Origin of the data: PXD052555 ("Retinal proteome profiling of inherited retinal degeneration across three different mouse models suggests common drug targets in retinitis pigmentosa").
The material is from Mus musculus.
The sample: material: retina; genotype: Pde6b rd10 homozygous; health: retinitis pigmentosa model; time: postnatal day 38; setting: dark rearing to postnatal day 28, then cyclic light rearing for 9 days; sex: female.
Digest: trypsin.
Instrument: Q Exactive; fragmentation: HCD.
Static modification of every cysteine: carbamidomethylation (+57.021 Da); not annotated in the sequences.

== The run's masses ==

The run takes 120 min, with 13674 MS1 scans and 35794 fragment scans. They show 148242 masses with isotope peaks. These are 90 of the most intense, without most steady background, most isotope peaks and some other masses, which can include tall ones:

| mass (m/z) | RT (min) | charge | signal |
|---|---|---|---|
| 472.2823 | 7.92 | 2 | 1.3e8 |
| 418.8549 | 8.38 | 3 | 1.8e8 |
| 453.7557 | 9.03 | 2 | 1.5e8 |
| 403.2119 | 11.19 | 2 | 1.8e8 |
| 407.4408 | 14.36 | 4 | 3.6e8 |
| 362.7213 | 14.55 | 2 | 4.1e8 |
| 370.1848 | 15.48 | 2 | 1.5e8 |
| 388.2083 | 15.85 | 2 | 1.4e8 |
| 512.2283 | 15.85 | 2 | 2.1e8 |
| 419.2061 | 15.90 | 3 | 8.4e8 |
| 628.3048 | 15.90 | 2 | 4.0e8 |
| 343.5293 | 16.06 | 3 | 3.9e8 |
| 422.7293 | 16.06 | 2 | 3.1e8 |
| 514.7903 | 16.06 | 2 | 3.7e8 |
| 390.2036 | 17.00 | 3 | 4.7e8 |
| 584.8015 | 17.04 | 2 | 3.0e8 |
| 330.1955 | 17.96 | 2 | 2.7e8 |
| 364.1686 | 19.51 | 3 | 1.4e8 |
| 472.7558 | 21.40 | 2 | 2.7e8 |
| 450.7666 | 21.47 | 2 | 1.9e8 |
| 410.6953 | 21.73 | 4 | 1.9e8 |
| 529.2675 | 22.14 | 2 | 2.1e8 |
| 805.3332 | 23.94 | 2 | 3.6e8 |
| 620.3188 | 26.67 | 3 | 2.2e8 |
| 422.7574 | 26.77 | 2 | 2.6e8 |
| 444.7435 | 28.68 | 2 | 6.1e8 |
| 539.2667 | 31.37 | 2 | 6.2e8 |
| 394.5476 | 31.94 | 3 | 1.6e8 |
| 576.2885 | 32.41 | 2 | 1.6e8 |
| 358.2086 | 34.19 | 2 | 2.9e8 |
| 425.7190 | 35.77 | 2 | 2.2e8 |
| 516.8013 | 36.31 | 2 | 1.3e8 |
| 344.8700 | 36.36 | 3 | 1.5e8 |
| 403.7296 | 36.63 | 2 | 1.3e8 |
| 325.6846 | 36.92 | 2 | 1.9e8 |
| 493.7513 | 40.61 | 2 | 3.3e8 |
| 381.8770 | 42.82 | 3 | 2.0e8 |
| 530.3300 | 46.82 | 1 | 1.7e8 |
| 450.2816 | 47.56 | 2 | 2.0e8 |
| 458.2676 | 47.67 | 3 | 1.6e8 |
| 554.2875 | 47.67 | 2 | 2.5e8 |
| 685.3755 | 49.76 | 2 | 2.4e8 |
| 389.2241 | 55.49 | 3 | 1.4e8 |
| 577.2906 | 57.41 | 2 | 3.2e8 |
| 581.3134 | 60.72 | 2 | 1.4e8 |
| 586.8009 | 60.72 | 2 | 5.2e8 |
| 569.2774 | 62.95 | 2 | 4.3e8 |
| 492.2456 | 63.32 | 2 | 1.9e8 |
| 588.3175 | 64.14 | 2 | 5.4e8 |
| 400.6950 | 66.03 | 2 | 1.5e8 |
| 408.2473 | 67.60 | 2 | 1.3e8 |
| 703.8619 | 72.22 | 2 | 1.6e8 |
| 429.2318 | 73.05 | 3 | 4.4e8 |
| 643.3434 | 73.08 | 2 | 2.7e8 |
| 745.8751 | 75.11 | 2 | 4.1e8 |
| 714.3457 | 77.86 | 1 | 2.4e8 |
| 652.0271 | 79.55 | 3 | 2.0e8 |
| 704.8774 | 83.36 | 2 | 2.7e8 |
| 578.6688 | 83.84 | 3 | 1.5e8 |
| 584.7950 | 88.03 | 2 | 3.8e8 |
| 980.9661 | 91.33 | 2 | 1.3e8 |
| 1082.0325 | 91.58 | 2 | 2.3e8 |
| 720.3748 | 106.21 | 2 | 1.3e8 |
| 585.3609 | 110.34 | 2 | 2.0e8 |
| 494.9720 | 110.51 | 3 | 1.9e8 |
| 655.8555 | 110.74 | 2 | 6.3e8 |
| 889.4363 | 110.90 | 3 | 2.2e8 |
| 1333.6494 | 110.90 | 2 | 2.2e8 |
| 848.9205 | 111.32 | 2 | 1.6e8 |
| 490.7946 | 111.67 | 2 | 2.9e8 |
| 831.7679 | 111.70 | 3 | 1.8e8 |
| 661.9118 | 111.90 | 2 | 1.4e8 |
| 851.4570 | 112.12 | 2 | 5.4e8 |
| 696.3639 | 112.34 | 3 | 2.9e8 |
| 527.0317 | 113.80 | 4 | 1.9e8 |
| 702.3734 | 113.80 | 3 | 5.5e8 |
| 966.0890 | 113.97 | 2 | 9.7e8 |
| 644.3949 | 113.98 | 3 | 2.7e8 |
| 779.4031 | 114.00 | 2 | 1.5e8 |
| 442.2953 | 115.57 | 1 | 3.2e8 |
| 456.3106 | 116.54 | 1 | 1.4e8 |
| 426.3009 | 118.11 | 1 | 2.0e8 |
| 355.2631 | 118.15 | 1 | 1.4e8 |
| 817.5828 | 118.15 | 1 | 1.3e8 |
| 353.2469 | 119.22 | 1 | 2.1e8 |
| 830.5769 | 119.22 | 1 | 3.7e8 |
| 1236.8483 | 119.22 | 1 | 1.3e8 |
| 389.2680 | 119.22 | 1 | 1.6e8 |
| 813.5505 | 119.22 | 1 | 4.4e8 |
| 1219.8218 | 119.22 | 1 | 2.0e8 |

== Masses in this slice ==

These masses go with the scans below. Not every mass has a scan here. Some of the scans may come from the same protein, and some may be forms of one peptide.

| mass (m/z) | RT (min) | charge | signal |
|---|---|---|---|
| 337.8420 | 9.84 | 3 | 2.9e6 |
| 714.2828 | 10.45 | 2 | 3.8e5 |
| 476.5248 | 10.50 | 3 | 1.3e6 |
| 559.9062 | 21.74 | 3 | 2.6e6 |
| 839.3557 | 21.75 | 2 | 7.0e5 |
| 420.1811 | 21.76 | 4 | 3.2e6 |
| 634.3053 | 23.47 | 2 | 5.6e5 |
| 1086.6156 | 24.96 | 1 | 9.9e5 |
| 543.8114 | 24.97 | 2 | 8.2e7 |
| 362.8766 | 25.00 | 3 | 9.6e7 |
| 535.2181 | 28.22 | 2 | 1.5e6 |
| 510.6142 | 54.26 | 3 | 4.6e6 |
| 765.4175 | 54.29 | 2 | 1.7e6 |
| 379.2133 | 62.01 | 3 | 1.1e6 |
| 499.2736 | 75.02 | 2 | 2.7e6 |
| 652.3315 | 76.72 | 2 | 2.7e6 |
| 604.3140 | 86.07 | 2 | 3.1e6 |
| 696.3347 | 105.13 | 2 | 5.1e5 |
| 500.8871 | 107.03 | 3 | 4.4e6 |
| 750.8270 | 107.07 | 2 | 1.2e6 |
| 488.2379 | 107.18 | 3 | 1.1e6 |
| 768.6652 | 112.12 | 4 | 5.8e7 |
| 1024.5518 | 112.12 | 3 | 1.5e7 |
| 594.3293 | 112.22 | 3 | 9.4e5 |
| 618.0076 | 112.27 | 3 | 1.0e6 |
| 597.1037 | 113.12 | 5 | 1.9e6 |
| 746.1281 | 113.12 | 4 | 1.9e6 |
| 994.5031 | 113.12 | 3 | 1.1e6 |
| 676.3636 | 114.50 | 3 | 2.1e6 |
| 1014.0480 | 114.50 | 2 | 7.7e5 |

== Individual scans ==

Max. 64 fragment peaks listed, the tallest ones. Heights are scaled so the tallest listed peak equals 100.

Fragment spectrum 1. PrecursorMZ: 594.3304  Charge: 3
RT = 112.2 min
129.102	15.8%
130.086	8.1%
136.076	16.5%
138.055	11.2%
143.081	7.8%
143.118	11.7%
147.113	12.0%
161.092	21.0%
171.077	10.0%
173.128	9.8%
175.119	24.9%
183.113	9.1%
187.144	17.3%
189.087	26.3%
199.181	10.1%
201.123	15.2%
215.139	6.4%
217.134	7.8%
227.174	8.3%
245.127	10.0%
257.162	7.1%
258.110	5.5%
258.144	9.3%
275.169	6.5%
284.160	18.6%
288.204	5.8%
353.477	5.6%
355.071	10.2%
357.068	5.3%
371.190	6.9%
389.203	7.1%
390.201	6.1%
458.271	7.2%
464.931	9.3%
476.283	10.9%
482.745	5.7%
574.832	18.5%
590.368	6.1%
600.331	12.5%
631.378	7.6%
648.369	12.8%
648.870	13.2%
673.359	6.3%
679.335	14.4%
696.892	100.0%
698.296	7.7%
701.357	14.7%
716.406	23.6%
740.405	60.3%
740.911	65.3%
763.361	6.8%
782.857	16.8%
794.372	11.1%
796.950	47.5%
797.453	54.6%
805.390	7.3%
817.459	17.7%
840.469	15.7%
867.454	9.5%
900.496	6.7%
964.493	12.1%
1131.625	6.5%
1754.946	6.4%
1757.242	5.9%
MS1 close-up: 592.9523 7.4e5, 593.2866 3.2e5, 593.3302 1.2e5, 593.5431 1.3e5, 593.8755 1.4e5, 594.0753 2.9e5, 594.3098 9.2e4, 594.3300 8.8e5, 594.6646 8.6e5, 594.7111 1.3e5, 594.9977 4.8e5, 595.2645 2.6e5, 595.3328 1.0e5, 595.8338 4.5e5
Assignments: 175.119: y1 | 288.204: y2 | 716.406: y6 | 574.832: y9²⁺ | 648.369: y10²⁺ | 696.892: y11²⁺ | 740.405: y12²⁺ | 796.950: y13²⁺ | 840.469: y14²⁺ | 189.087: b2 | 389.203: b4 | 1131.625: y9-NH3 | 171.077: b2-H2O | 284.160: b3-H2O | 371.190: b4-H2O | 161.092: a2 | 173.128: internal-SL-CO | 183.113: internal-SL-H2O | 201.123: internal-SL | 217.134: internal-PF-CO | 245.127: internal-PF | 136.076: immonium Y | 648.870: y10²⁺+i | 740.911: y12²⁺+i | 797.453: y13²⁺+i
Matches:
#1 TSLSPFYLRPPSFLR 99%
From: Alpha-crystallin B chain (Cryab, P23927)

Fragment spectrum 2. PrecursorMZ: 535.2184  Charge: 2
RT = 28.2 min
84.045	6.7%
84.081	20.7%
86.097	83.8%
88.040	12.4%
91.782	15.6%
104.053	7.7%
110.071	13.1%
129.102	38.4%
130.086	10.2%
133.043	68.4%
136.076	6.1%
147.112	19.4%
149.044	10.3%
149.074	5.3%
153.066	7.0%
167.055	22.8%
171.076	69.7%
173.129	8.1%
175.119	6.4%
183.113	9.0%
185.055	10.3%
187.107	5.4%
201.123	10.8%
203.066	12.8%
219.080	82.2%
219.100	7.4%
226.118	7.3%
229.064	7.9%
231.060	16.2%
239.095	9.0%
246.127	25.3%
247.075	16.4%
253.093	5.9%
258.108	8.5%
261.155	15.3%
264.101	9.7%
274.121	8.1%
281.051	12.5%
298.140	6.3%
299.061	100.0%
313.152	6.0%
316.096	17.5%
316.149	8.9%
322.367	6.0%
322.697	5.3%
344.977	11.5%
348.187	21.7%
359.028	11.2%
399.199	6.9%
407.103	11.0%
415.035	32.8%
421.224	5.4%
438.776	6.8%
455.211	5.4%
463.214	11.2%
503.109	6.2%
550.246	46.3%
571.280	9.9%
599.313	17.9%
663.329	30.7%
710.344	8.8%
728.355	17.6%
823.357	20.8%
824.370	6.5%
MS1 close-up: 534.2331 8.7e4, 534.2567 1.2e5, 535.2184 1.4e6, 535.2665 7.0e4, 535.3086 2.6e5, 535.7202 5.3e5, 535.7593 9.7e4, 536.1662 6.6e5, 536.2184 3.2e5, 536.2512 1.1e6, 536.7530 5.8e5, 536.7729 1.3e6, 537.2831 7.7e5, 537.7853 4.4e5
Assignments: 147.112: y1 | 261.155: y2 | 348.187: y3 | 463.214: y4 | 550.246: y5 | 663.329: y6 | 823.357: y7 | 247.075: b2 | 407.103: b3 | 129.102: y1-H2O | 130.086: y1-NH3 | 229.064: b2-H2O | 88.040: a1 | 219.080: a2 | 298.140: internal-LSD-H2O | 316.149: internal-LSD | 84.081: immonium K-NH3 | 86.097: immonium L/I | 104.053: immonium M | 133.043: immonium C(cam)
Matches:
#1 DMCLSDSNK 99%
From: Synaptic vesicle glycoprotein 2A (Sv2a, Q9JIS5)

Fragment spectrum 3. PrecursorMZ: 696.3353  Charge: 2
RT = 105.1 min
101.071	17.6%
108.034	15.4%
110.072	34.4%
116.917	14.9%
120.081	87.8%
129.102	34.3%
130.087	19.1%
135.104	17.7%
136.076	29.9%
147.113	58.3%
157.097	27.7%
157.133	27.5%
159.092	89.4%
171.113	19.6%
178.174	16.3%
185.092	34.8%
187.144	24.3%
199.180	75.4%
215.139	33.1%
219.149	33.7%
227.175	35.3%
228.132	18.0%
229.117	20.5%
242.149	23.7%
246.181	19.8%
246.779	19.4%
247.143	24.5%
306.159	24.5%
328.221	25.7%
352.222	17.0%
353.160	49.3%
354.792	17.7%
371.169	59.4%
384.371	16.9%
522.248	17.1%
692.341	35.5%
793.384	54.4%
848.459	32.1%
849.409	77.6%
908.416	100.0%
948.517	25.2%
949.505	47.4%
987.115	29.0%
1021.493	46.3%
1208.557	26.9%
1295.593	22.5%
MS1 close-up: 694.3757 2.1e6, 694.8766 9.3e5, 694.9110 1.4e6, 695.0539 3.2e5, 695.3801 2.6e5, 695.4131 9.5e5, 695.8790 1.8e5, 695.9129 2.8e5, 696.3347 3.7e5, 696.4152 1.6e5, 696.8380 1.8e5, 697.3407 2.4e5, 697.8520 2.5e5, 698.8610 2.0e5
Assignments: 306.159: y2 | 692.341: y6 | 793.384: y7 | 908.416: y8 | 1021.493: y9 | 185.092: b2 | 371.169: b3 | 353.160: b3-H2O | 157.097: a2 | 159.092: immonium W
Matches:
#1 PSWIDTGLSEMR 99%
From: Alpha-crystallin B chain (Cryab, P23927)

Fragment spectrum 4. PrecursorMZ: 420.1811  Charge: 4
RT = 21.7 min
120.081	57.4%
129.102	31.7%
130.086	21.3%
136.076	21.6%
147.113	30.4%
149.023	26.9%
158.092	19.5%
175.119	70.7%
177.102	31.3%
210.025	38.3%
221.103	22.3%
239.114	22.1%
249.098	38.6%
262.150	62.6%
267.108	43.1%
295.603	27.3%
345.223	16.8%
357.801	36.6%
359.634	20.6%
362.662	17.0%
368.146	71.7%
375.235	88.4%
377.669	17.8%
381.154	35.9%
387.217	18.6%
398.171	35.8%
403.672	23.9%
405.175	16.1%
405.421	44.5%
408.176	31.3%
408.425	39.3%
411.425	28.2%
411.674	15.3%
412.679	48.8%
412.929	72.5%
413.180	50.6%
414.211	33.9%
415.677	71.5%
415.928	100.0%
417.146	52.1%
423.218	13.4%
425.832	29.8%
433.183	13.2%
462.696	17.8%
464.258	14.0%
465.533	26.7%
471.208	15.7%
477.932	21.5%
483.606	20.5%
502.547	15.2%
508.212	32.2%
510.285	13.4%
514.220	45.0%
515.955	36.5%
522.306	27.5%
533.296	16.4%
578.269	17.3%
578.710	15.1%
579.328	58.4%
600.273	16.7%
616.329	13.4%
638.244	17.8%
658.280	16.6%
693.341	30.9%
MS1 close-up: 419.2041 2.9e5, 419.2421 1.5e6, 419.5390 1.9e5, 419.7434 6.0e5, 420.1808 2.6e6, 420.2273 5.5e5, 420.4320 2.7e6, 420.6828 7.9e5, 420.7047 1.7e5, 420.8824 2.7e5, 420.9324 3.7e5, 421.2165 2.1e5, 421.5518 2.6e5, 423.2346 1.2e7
Assignments: 175.119: y1 | 262.150: y2 | 375.235: y3 | 522.306: y4 | 579.328: y5 | 423.218: y7²⁺ | 471.208: y11³⁺ | 514.220: y12³⁺ | 267.108: b2 | 295.603: b4²⁺ | 359.634: b5²⁺ | 417.146: b6²⁺ | 578.710: b9²⁺ | 158.092: y1-NH3 | 414.211: y7-H2O²⁺ | 249.098: b2-H2O | 239.114: a2 | 415.677: precursor-H2O⁴⁺ | 415.928: precursor-NH3⁴⁺ | 120.081: immonium F
Matches:
#1 HEERQDEHGFISR, carrying a calcium ion in place of two protons (+37.947 Da) at an undetermined site 90%
From: Alpha-crystallin B chain (Cryab, P23927)

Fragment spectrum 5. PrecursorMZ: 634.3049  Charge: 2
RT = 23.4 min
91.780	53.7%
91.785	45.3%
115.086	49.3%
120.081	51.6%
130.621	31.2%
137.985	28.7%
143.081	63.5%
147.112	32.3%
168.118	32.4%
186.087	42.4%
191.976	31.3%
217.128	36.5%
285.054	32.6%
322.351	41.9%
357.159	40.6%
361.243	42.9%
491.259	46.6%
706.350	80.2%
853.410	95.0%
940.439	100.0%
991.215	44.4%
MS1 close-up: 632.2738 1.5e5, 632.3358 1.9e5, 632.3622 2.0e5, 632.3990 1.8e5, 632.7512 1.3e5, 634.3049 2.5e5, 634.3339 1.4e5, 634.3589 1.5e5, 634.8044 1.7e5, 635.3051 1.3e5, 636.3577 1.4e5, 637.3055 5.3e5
Assignments: 491.259: y5 | 706.350: y7 | 853.410: y8 | 940.439: y9 | 143.081: b2 | 115.086: a2 | 186.087: internal-GQ | 120.081: immonium F
Matches:
#1 AAGQSFSQGTTGR 90%
From: Catenin delta-2 (Ctnnd2, O35927)

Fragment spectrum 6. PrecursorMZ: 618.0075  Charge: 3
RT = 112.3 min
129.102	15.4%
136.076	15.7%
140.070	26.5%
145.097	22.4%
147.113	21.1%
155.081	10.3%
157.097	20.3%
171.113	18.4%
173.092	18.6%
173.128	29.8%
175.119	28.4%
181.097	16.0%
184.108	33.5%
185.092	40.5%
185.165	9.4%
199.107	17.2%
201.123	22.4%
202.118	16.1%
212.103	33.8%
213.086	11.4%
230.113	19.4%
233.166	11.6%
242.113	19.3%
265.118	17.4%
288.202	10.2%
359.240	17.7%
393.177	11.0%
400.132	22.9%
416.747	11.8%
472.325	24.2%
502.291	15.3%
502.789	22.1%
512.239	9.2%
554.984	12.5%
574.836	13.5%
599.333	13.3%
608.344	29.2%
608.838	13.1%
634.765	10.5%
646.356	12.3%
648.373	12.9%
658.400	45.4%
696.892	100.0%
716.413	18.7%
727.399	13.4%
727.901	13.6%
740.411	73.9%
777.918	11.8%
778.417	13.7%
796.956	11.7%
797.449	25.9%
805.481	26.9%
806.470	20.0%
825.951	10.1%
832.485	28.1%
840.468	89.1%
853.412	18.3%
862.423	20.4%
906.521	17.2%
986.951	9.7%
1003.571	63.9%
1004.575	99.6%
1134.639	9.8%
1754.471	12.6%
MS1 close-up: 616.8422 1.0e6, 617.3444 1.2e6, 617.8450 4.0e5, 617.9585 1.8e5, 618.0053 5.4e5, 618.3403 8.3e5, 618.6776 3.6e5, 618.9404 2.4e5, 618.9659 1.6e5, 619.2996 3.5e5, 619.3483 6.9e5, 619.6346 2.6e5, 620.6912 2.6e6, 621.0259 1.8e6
Compared with scan 1, the neutral mass is about 71.03 Da heavier. Shared peaks include scan 1's y2, y6, y9²⁺, y10²⁺, y11²⁺, y12²⁺, y13²⁺ and y14²⁺.
Assignments: 175.119: y1 | 288.202: y2 | 716.413: y6 | 574.836: y9²⁺ | 648.373: y10²⁺ | 696.892: y11²⁺ | 740.411: y12²⁺ | 796.956: y13²⁺ | 840.468: y14²⁺ | 173.092: b2 | 155.081: b2-H2O | 242.113: b3-H2O | 145.097: a2 | 136.076: immonium Y
Matches:
#1 ATSLSPFYLRPPSFLR 99%
From: Alpha-crystallin B chain (Cryab, P23927)

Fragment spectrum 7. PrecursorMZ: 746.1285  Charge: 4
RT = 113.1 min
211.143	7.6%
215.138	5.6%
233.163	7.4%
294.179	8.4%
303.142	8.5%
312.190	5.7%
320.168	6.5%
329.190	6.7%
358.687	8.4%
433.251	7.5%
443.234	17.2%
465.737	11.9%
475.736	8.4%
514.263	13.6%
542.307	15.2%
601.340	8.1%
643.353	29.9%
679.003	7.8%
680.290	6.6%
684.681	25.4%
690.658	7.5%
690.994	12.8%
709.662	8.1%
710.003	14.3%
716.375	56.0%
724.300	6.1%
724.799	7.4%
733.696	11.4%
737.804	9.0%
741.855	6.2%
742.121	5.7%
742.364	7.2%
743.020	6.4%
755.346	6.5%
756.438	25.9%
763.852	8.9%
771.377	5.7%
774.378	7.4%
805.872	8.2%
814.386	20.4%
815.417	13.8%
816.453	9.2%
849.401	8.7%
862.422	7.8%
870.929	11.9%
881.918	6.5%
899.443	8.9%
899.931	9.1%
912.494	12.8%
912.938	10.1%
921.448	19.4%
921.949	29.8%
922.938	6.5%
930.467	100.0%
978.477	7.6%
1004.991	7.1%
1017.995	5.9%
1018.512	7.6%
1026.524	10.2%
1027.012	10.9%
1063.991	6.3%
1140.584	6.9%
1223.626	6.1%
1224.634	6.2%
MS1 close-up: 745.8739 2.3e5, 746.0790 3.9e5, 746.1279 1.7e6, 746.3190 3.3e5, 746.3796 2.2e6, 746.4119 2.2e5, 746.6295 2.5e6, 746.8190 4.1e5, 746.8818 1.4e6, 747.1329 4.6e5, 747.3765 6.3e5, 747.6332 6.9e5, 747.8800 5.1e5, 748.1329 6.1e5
Assignments: 329.190: y3 | 443.234: y4 | 542.307: y5 | 643.353: y6 | 756.438: y7 | 763.852: y15²⁺ | 814.386: y16²⁺ | 870.929: y17²⁺ | 921.448: y18²⁺ | 1026.524: y20²⁺ | 320.168: b2 | 433.251: b3 | 601.340: b5 | 716.375: b6 | 358.687: b6²⁺ | 930.467: b8 | 465.737: b8²⁺ | 514.263: b9²⁺ | 1140.584: b10 | 815.417: b15²⁺ | 1063.991: b20²⁺ | 755.346: y15-NH3²⁺ | 805.872: y16-NH3²⁺ | 862.422: y17-NH3²⁺ | 912.938: y18-NH3²⁺ | 1017.995: y20-NH3²⁺ | 303.142: b2-NH3 | 1223.626: b11-H2O | 1224.634: b11-NH3 | 211.143: internal-IP | 215.138: internal-LT | 294.179: internal-PLT-H2O | 312.190: internal-PLT | 921.949: y18²⁺+i
Matches:
#1 YRIPADVDPLTITSSLSSDGVLTVNGPR and a calcium ion in place of two protons (+37.947 Da), position not fixed by the fragments 90%
From: Alpha-crystallin B chain (Cryab, P23927)

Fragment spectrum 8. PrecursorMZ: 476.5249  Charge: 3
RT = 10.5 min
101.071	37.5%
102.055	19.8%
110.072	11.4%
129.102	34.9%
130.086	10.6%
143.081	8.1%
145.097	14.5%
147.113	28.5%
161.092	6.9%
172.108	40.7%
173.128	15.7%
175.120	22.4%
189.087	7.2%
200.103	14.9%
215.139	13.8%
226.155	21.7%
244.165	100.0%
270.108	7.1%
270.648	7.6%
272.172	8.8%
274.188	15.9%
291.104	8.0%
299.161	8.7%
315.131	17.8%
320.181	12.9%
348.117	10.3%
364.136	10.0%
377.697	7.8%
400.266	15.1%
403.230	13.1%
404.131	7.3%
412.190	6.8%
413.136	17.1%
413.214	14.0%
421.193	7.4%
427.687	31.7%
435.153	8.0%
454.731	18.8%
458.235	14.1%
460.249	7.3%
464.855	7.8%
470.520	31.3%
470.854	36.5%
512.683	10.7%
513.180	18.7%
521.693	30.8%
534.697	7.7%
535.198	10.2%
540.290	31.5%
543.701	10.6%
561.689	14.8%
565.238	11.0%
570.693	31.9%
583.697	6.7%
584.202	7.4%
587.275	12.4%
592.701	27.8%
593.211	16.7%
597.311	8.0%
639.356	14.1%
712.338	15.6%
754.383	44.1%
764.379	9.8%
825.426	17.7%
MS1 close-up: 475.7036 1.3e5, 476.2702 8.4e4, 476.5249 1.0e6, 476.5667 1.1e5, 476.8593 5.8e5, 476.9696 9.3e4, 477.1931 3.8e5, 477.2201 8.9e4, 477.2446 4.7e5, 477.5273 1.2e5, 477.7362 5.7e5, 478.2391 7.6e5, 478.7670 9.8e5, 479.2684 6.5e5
Assignments: 147.113: y1 | 244.165: y2 | 458.235: b4 | 587.275: b5 | 435.153: b7²⁺ | 535.198: b9²⁺ | 592.701: b10²⁺ | 129.102: y1-H2O | 130.086: y1-NH3 | 226.155: y2-H2O | 583.697: b10-H2O²⁺ | 584.202: b10-NH3²⁺ | 470.520: precursor-H2O³⁺ | 470.854: precursor-NH3³⁺ | 102.055: immonium E
Matches:
#1 RTAEEEDEADPK and a calcium ion in place of two protons (+37.947 Da), position not fixed by the fragments 90%
From: Ptms protein (Ptms, Q66JR8)

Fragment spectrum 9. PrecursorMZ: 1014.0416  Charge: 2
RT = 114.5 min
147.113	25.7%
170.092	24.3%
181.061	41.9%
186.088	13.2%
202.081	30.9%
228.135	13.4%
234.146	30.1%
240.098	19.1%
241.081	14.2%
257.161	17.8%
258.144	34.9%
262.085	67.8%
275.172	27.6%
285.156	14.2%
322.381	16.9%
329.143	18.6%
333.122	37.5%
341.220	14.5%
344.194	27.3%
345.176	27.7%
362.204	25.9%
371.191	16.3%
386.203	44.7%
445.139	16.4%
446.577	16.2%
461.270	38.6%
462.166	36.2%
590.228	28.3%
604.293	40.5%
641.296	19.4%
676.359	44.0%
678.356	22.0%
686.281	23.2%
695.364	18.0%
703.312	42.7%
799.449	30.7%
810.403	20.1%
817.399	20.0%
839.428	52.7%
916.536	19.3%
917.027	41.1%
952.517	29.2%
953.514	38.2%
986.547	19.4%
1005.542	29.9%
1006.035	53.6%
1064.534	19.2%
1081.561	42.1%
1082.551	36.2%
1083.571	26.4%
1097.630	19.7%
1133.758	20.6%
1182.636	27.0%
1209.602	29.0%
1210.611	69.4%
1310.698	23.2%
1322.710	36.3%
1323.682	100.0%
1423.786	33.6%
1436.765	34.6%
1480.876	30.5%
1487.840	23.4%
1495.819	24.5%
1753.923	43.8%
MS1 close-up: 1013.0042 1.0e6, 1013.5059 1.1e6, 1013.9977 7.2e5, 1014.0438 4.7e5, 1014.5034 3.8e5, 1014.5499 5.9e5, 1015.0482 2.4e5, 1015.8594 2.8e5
Assignments: 147.113: y1 | 275.172: y2 | 604.293: y5 | 799.449: y14²⁺ | 202.081: b2 | 1182.636: b11 | 1310.698: b12 | 1423.786: b13 | 257.161: y2-H2O | 258.144: y2-NH3 | 386.203: y3-H2O
Matches:
#1 SNIDALLGRLEQIAEEQK 90%
From: RNA-binding protein Raly (Raly, Q64012)
Likely interfering peptide: NM[Oxidation]AEQIIQEIYSQVQSK (2+), giving 234.146: y2 | 262.085: b2 | 333.122: b3 | 362.204: y3 | 461.270: y4 | 462.166: b4 | 676.359: y6 | 703.312: b6 | 839.428: y7 | 1209.602: y10

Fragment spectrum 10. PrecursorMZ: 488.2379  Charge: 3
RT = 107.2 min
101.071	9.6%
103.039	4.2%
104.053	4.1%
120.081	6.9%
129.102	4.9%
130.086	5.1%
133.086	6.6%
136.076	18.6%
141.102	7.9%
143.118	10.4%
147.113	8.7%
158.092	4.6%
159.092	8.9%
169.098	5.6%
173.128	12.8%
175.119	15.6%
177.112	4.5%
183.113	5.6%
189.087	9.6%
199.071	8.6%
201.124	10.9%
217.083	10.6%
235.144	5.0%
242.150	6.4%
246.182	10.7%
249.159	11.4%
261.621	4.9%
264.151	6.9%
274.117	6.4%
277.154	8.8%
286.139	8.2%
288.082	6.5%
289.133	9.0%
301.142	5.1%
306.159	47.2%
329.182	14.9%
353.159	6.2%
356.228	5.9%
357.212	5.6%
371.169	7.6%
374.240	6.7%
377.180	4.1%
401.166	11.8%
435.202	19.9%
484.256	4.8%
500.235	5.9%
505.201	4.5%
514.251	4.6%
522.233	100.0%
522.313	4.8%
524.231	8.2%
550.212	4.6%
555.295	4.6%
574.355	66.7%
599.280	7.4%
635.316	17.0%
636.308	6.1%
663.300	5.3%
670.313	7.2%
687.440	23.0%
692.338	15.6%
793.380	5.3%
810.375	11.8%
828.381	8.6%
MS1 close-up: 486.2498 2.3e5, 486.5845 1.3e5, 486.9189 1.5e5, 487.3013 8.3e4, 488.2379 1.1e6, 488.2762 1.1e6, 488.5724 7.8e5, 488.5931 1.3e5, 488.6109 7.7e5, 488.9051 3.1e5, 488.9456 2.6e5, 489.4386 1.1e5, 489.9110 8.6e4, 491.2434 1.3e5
Relative to scan 3, the neutral mass is about 71.04 Da heavier. Recurring here: that scan's y2, y6 and y7.
Assignments: 175.119: y1 | 306.159: y2 | 435.202: y3 | 522.233: y4 | 261.621: y4²⁺ | 635.316: y5 | 692.338: y6 | 793.380: y7 | 169.098: b2 | 555.295: b5 | 670.313: b6 | 828.381: b8 | 158.092: y1-NH3 | 289.133: y2-NH3 | 505.201: y4-NH3 | 810.375: b8-H2O | 141.102: a2 | 173.128: internal-LS-CO | 183.113: internal-LS-H2O | 189.087: internal-DT-CO | 199.071: internal-DT-H2O | 201.124: internal-LS | 217.083: internal-DT | 274.117: internal-SW | 353.159: internal-PSW-H2O | 371.169: internal-PSW | 484.256: internal-PSWI | 599.280: internal-PSWID | 104.053: immonium M | 159.092: immonium W
Matches:
#1 APSWIDTGLSEMR 99%
From: Alpha-crystallin B chain (Cryab, P23927)

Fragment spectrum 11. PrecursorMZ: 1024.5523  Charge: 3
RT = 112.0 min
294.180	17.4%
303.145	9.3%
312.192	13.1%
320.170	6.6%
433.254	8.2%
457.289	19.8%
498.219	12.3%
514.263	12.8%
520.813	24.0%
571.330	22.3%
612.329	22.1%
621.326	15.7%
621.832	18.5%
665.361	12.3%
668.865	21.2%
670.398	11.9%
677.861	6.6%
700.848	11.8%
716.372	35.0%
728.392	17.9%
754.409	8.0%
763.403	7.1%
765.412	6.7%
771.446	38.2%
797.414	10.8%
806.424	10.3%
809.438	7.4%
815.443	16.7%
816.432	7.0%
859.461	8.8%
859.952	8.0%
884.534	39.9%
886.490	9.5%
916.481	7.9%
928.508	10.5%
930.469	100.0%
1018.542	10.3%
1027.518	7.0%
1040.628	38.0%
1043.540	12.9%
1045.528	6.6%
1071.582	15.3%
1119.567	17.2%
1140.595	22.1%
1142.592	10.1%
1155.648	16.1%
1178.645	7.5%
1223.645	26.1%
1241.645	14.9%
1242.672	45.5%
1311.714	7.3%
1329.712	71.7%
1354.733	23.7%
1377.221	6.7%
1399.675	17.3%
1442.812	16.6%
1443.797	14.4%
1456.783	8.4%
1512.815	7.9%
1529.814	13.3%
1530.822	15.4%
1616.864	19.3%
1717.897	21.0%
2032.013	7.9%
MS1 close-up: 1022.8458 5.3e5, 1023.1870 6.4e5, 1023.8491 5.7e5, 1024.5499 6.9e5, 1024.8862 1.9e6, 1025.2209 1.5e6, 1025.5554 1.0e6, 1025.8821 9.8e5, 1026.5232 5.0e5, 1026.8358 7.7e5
Compared with scan 7, this peptide measures about 90.15 Da heavier. Shared peaks include scan 7's b2, b3, b6, b8, b9²⁺ and b10. Moved by the same mass, divided by the ion's charge: scan 7's y16²⁺ to 859.461 (y17²⁺ here), y20²⁺ to 1071.582 (y21²⁺ here).
Assignments: 457.289: y4 | 571.330: y5 | 670.398: y6 | 771.446: y7 | 884.534: y8 | 1040.628: y10 | 520.813: y10²⁺ | 1155.648: y11 | 1242.672: y12 | 621.832: y12²⁺ | 1329.712: y13 | 665.361: y13²⁺ | 1442.812: y14 | 1529.814: y15 | 765.412: y15²⁺ | 1616.864: y16 | 1717.897: y17 | 859.461: y17²⁺ | 1071.582: y21²⁺ | 1178.645: y23²⁺ | 320.170: b2 | 433.254: b3 | 716.372: b6 | 815.443: b7 | 930.469: b8 | 1027.518: b9 | 514.263: b9²⁺ | 1140.595: b10 | 1241.645: b11 | 621.326: b11²⁺ | 1354.733: b12 | 677.861: b12²⁺ | 728.392: b13²⁺ | 2032.013: b19 | 754.409: y7-NH3 | 1311.714: y13-H2O | 1512.815: y15-NH3 | 303.145: b2-NH3 | 1223.645: b11-H2O | 612.329: b11-H2O²⁺ | 668.865: b12-H2O²⁺ | 763.403: b14-NH3²⁺ | 806.424: b15-H2O²⁺ | 1142.592: b22-NH3²⁺ | 1018.542: precursor-H2O³⁺ | 294.180: internal-PLT-H2O | 312.192: internal-PLT | 498.219: internal-PADVD | 1530.822: y15+i
Matches:
#1 YRIPADVDPLTITSSLSSDGVLTVNGPRK 99%
From: Alpha-crystallin B chain (Cryab, P23927)

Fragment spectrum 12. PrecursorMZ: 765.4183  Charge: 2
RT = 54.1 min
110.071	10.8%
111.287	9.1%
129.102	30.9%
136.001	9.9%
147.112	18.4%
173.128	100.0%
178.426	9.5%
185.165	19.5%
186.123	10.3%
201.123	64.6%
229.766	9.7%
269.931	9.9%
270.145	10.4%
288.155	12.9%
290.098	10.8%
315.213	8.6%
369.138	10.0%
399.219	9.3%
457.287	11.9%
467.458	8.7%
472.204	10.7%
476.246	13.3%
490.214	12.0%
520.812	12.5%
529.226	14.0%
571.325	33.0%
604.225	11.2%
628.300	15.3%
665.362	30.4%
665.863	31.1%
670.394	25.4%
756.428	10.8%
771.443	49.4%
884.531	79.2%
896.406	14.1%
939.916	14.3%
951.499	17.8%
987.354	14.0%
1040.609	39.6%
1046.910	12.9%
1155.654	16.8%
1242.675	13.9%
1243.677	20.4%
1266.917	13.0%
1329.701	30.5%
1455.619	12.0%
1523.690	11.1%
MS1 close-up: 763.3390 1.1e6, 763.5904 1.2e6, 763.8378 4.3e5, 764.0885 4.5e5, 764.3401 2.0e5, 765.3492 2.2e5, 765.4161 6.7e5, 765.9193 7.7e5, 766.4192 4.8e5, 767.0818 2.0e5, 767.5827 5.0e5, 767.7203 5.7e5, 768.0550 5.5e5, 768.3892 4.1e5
Compared with scan 11, this peptide measures about 1541.81 Da lighter. Shared peaks include scan 11's y7, y8, y10, y10²⁺, y11, y12, y13 and y13²⁺.
Assignments: 147.112: y1 | 457.287: y4 | 571.325: y5 | 670.394: y6 | 771.443: y7 | 884.531: y8 | 1040.609: y10 | 520.812: y10²⁺ | 1155.654: y11 | 1242.675: y12 | 1329.701: y13 | 665.362: y13²⁺ | 201.123: b2 | 288.155: b3 | 490.214: b5 | 129.102: y1-H2O | 270.145: b3-H2O | 472.204: b5-H2O | 529.226: b6-H2O | 628.300: b7-H2O | 173.128: a2 | 290.098: internal-SSD | 665.863: y13²⁺+i | 1243.677: y12+i
Matches:
#1 SLSSDGVLTVNGPRK 99%
From: Alpha-crystallin B chain (Cryab, P23927)

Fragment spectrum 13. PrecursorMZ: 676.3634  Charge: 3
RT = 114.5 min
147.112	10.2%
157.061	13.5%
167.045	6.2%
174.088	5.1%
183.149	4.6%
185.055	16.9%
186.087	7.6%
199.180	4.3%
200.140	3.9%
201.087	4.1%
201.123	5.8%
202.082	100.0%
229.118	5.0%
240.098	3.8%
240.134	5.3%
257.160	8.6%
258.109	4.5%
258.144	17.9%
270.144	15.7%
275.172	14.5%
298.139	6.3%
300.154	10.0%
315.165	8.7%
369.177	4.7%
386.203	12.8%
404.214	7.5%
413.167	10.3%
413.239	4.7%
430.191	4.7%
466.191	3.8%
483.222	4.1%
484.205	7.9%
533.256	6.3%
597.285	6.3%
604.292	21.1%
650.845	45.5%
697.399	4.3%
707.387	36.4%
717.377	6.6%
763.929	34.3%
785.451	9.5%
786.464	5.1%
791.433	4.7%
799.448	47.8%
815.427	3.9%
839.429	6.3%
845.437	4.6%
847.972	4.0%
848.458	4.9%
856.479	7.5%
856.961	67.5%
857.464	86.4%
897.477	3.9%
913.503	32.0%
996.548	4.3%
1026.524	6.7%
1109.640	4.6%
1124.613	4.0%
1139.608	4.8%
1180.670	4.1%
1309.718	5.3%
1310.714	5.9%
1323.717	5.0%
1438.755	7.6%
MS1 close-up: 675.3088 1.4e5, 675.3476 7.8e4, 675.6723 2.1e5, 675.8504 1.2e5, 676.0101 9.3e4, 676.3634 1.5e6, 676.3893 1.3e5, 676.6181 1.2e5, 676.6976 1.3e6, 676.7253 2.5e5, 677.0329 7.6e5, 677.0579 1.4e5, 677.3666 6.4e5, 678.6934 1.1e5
Same neutral mass as scan 9, at another charge and at about the same time. The peaks in common include that scan's b2, b12, y1, y2, y5 and y14²⁺.
Assignments: 147.112: y1 | 275.172: y2 | 404.214: y3 | 533.256: y4 | 604.292: y5 | 717.377: y6 | 845.437: y7 | 650.845: y11²⁺ | 707.387: y12²⁺ | 763.929: y13²⁺ | 799.448: y14²⁺ | 856.961: y15²⁺ | 913.503: y16²⁺ | 202.082: b2 | 315.165: b3 | 430.191: b4 | 1310.714: b12 | 257.160: y2-H2O | 258.144: y2-NH3 | 386.203: y3-H2O | 185.055: b2-NH3 | 298.139: b3-NH3 | 413.167: b4-NH3 | 483.222: b5-H2O | 484.205: b5-NH3 | 597.285: b6-NH3 | 174.088: a2 | 201.087: internal-AE | 201.123: internal-ID-CO | 229.118: internal-ID | 240.098: internal-EQ-H2O | 258.109: internal-EQ | 300.154: internal-IDA | 413.239: internal-IDAL | 857.464: y15²⁺+i
Matches:
#1 SNIDALLGRLEQIAEEQK 99%
From: RNA-binding protein Raly (Raly, Q64012)

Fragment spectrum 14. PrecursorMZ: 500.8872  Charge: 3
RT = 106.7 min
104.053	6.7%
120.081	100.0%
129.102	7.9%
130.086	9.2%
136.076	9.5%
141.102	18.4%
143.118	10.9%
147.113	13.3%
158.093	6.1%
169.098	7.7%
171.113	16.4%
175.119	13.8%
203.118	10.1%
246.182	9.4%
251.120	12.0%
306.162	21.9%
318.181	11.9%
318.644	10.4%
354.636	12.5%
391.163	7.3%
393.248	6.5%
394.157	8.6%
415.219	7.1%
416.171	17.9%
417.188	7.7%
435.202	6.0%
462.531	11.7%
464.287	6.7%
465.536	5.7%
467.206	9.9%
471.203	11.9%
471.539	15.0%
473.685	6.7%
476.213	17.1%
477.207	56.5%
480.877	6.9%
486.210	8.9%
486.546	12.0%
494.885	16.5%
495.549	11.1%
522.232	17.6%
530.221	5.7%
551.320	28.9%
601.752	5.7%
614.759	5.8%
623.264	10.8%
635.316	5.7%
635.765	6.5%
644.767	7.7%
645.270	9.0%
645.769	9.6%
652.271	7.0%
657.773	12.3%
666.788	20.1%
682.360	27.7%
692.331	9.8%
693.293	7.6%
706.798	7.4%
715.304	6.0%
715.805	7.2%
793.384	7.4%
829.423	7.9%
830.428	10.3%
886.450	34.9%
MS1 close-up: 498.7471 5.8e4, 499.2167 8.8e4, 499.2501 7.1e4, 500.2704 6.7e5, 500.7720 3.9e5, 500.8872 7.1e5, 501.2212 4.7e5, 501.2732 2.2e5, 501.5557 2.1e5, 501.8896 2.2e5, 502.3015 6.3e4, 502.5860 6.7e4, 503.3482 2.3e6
Against scan 10, the neutral mass is about 37.95 Da heavier. Shared peaks include scan 10's b2, y1, y2, y3, y4, y5, y6 and y7.
Assignments: 175.119: y1 | 306.162: y2 | 435.202: y3 | 522.232: y4 | 635.316: y5 | 692.331: y6 | 793.384: y7 | 473.685: y8²⁺ | 530.221: y9²⁺ | 623.264: y10²⁺ | 666.788: y11²⁺ | 715.304: y12²⁺ | 477.207: y12³⁺ | 169.098: b2 | 158.093: y1-NH3 | 417.188: y3-H2O | 614.759: y10-NH3²⁺ | 657.773: y11-H2O²⁺ | 706.798: y12-NH3²⁺ | 141.102: a2 | 494.885: precursor-H2O³⁺ | 104.053: immonium M | 715.805: y12²⁺+i
Matches:
#1 APSWIDTGLSEMR with a calcium ion in place of two protons (+37.947 Da) (unlocalised) 90%
From: Alpha-crystallin B chain (Cryab, P23927)

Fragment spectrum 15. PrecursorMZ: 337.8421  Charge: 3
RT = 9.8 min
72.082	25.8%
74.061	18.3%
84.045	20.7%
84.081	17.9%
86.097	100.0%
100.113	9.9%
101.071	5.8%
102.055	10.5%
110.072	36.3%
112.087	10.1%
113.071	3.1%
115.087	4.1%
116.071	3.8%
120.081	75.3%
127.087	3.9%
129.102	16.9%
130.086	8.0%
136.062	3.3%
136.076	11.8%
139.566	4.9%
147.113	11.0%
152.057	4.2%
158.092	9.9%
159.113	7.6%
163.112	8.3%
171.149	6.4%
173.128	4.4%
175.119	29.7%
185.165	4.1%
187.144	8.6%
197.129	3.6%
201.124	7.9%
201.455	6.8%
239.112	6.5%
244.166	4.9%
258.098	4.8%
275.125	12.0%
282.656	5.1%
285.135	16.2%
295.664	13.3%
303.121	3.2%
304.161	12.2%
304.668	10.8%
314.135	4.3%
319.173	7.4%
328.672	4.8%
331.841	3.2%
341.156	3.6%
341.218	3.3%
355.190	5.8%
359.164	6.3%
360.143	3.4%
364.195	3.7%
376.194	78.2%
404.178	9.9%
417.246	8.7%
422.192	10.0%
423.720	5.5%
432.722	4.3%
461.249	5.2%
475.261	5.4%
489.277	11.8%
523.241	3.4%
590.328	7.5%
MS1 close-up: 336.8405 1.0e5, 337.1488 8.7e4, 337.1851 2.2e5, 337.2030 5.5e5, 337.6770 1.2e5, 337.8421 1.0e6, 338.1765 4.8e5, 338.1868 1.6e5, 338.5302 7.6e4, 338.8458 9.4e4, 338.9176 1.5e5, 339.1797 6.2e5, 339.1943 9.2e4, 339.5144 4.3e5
Assignments: 175.119: y1 | 319.173: y3 | 376.194: y4 | 489.277: y5 | 590.328: y6 | 295.664: y6²⁺ | 364.195: y7²⁺ | 432.722: y8²⁺ | 285.135: b2 | 422.192: b3 | 523.241: b4 | 158.092: y1-NH3 | 359.164: y4-NH3 | 355.190: y7-H2O²⁺ | 423.720: y8-H2O²⁺ | 404.178: b3-H2O | 331.841: precursor-H2O³⁺ | 239.112: internal-HT | 275.125: internal-HH | 74.061: immonium T | 86.097: immonium L/I | 110.072: immonium H | 112.087: immonium R-NH3 | 120.081: immonium F
Matches:
#1 FHHTIGGSR 99%
From: Large ribosomal subunit protein eL15 (Rpl15, Q9CZM2)

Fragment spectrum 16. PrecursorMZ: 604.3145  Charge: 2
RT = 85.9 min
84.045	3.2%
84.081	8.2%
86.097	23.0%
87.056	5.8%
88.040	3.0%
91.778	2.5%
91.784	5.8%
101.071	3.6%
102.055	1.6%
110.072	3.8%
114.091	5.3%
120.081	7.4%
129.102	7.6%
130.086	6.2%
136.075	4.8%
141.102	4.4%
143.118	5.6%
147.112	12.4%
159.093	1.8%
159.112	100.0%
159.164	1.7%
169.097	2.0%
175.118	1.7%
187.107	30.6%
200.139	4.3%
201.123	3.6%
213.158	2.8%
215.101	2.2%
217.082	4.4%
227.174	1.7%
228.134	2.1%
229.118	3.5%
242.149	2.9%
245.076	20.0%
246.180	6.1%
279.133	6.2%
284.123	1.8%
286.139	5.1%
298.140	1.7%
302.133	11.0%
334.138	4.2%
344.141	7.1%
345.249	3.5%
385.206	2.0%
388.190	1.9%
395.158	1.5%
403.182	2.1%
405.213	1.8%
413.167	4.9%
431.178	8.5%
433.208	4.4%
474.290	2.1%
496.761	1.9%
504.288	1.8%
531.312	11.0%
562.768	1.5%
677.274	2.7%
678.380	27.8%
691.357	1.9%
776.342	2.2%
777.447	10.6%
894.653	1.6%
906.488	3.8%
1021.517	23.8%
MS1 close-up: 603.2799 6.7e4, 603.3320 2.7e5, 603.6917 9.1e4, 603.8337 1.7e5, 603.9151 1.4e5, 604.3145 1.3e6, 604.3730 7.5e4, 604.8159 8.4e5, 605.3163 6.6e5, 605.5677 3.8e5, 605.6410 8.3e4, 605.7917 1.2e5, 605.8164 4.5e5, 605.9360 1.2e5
Assignments: 147.112: y1 | 246.180: y2 | 345.249: y3 | 474.290: y4 | 531.312: y5 | 678.380: y6 | 777.447: y7 | 906.488: y8 | 1021.517: y9 | 187.107: b2 | 302.133: b3 | 431.178: b4 | 129.102: y1-H2O | 130.086: y1-NH3 | 169.097: b2-H2O | 284.123: b3-H2O | 413.167: b4-H2O | 159.112: a2 | 403.182: a4 | 201.123: internal-EV-CO | 215.101: internal-VD | 217.082: internal-DE-CO | 229.118: internal-EV | 245.076: internal-DE | 286.139: internal-GEV | 334.138: internal-FGE | 344.141: internal-VDE | 385.206: internal-GEVV | 433.208: internal-EVFG | 84.045: immonium E-H2O | 84.081: immonium K-NH3 | 88.040: immonium D | 102.055: immonium E | 120.081: immonium F
Matches:
#1 SVDEVFGEVVK 99%
From: UMP-CMP kinase (Cmpk1, Q9DBP5)

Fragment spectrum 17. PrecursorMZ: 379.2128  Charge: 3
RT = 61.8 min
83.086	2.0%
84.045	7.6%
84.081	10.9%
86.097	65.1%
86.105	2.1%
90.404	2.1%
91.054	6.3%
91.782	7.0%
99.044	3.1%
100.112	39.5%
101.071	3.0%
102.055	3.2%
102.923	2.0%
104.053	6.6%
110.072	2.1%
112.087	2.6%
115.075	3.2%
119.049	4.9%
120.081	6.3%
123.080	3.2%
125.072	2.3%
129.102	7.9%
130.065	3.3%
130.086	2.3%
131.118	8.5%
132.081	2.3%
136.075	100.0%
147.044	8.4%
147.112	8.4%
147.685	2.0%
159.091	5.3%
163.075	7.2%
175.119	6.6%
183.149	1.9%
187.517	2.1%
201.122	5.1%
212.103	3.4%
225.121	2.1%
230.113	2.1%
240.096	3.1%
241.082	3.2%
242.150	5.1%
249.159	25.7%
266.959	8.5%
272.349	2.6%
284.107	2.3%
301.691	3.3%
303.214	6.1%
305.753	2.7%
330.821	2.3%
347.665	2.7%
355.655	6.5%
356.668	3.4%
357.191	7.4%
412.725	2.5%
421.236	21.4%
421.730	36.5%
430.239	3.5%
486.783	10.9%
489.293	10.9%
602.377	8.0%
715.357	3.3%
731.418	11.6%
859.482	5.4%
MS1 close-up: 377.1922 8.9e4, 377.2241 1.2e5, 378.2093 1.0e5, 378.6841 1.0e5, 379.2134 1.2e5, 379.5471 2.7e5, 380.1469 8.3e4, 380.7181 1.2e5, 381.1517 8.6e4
Assignments: 147.112: y1 | 303.214: y2 | 489.293: y3 | 602.377: y4 | 301.691: y4²⁺ | 731.418: y5 | 859.482: y6 | 430.239: y6²⁺ | 486.783: y7²⁺ | 129.102: y1-H2O | 130.086: y1-NH3 | 421.236: y6-H2O²⁺ | 421.730: y6-NH3²⁺ | 249.159: a2 | 242.150: internal-IQ | 84.045: immonium E-H2O | 84.081: immonium K-NH3 | 86.097: immonium L/I | 101.071: immonium Q | 102.055: immonium E | 112.087: immonium R-NH3 | 136.075: immonium Y | 159.091: immonium W
Matches:
#1 YIQELWRK 99%
From: Large ribosomal subunit protein eL15 (Rpl15, Q9CZM2)

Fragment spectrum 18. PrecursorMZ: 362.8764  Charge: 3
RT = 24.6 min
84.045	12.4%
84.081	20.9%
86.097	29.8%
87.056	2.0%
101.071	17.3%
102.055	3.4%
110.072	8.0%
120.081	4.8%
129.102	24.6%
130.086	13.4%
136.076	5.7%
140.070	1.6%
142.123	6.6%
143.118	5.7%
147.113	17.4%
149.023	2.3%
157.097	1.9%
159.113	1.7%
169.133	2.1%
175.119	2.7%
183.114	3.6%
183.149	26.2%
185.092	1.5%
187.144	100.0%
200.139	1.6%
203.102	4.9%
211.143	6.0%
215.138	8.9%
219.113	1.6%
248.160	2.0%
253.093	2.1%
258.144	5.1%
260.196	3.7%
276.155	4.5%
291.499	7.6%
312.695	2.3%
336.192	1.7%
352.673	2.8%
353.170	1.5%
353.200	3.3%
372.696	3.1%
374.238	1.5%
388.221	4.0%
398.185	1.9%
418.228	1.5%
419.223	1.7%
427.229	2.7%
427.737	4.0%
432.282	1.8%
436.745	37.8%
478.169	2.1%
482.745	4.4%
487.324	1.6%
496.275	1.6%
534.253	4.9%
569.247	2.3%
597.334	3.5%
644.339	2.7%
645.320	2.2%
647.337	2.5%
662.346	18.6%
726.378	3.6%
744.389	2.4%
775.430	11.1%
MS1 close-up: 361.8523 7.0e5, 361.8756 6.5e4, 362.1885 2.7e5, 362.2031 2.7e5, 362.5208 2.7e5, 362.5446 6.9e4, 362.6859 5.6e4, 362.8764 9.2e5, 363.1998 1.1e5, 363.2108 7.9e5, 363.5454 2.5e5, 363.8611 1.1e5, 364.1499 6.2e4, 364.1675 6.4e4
Assignments: 147.113: y1 | 276.155: y2 | 203.102: y3²⁺ | 662.346: y5 | 775.430: y6 | 388.221: y6²⁺ | 436.745: y7²⁺ | 291.499: y7³⁺ | 215.138: b2 | 129.102: y1-H2O | 130.086: y1-NH3 | 258.144: y2-H2O | 644.339: y5-H2O | 645.320: y5-NH3 | 427.737: y7-H2O²⁺ | 187.144: a2 | 183.149: internal-IP-CO | 211.143: internal-IP | 597.334: internal-PITRE | 726.378: internal-PITREE | 84.045: immonium E-H2O | 84.081: immonium K-NH3 | 86.097: immonium L/I | 102.055: immonium E
Matches:
#1 TIPITREEK 99%
From: Alpha-crystallin B chain (Cryab, P23927)

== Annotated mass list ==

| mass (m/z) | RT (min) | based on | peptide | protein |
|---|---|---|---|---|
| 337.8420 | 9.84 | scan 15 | FHHTIGGSR | Rpl15 |
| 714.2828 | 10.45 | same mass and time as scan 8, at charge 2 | RTAEEEDEADPK with a calcium ion in place of two protons (+37.947 Da); the site is not settled | Ptms |
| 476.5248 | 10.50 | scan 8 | RTAEEEDEADPK with a calcium ion in place of two protons (+37.947 Da); the site is not settled | Ptms |
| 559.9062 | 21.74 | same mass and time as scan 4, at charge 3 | HEERQDEHGFISR + a calcium ion in place of two protons (+37.947 Da) (site open) | Cryab |
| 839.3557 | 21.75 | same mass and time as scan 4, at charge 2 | HEERQDEHGFISR with a calcium ion in place of two protons (+37.947 Da) (unlocalised) | Cryab |
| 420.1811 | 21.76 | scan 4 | HEERQDEHGFISR plus a calcium ion in place of two protons (+37.947 Da), site not determined | Cryab |
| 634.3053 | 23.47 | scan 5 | AAGQSFSQGTTGR | Ctnnd2 |
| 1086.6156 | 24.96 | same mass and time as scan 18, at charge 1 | TIPITREEK | Cryab |
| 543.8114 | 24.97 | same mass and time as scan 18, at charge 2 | TIPITREEK | Cryab |
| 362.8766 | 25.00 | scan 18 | TIPITREEK | Cryab |
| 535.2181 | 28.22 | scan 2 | DMCLSDSNK | Sv2a |
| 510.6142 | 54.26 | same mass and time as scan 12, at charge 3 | SLSSDGVLTVNGPRK | Cryab |
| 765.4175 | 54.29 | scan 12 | SLSSDGVLTVNGPRK | Cryab |
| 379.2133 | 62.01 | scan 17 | YIQELWRK | Rpl15 |
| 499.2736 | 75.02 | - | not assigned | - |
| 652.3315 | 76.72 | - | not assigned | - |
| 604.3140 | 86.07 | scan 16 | SVDEVFGEVVK | Cmpk1 |
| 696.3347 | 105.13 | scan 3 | PSWIDTGLSEMR | Cryab |
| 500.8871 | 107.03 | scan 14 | APSWIDTGLSEMR, carrying a calcium ion in place of two protons (+37.947 Da) at an undetermined site | Cryab |
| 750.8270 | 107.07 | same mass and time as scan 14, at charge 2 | APSWIDTGLSEMR with a calcium ion in place of two protons (+37.947 Da); the site is not settled | Cryab |
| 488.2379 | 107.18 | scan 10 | APSWIDTGLSEMR | Cryab |
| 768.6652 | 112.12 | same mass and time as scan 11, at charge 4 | YRIPADVDPLTITSSLSSDGVLTVNGPRK | Cryab |
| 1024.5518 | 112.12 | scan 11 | YRIPADVDPLTITSSLSSDGVLTVNGPRK | Cryab |
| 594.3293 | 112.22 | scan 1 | TSLSPFYLRPPSFLR | Cryab |
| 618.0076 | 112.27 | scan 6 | ATSLSPFYLRPPSFLR | Cryab |
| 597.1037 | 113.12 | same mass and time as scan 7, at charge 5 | YRIPADVDPLTITSSLSSDGVLTVNGPR, carrying a calcium ion in place of two protons (+37.947 Da) at an undetermined site | Cryab |
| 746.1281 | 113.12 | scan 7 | YRIPADVDPLTITSSLSSDGVLTVNGPR with a calcium ion in place of two protons (+37.947 Da); the site is not settled | Cryab |
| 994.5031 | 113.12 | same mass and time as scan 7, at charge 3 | YRIPADVDPLTITSSLSSDGVLTVNGPR with a calcium ion in place of two protons (+37.947 Da) (unlocalised) | Cryab |
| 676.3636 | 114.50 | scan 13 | SNIDALLGRLEQIAEEQK | Raly |
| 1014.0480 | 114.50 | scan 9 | SNIDALLGRLEQIAEEQK | Raly |

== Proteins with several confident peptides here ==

- Scans 1, 3, 4, 6, 7, 10, 11, 12, 14 and 18: 9 peptides of Alpha-crystallin B chain (Cryab, P23927). These scans cover residues 41-69, 104-116, 122-150 and 158-166 of its 175 residues.
- Scans 15 and 17: 2 peptides of Large ribosomal subunit protein eL15 (Rpl15, Q9CZM2). These scans cover residues 6-13 and 180-188 of its 204 residues.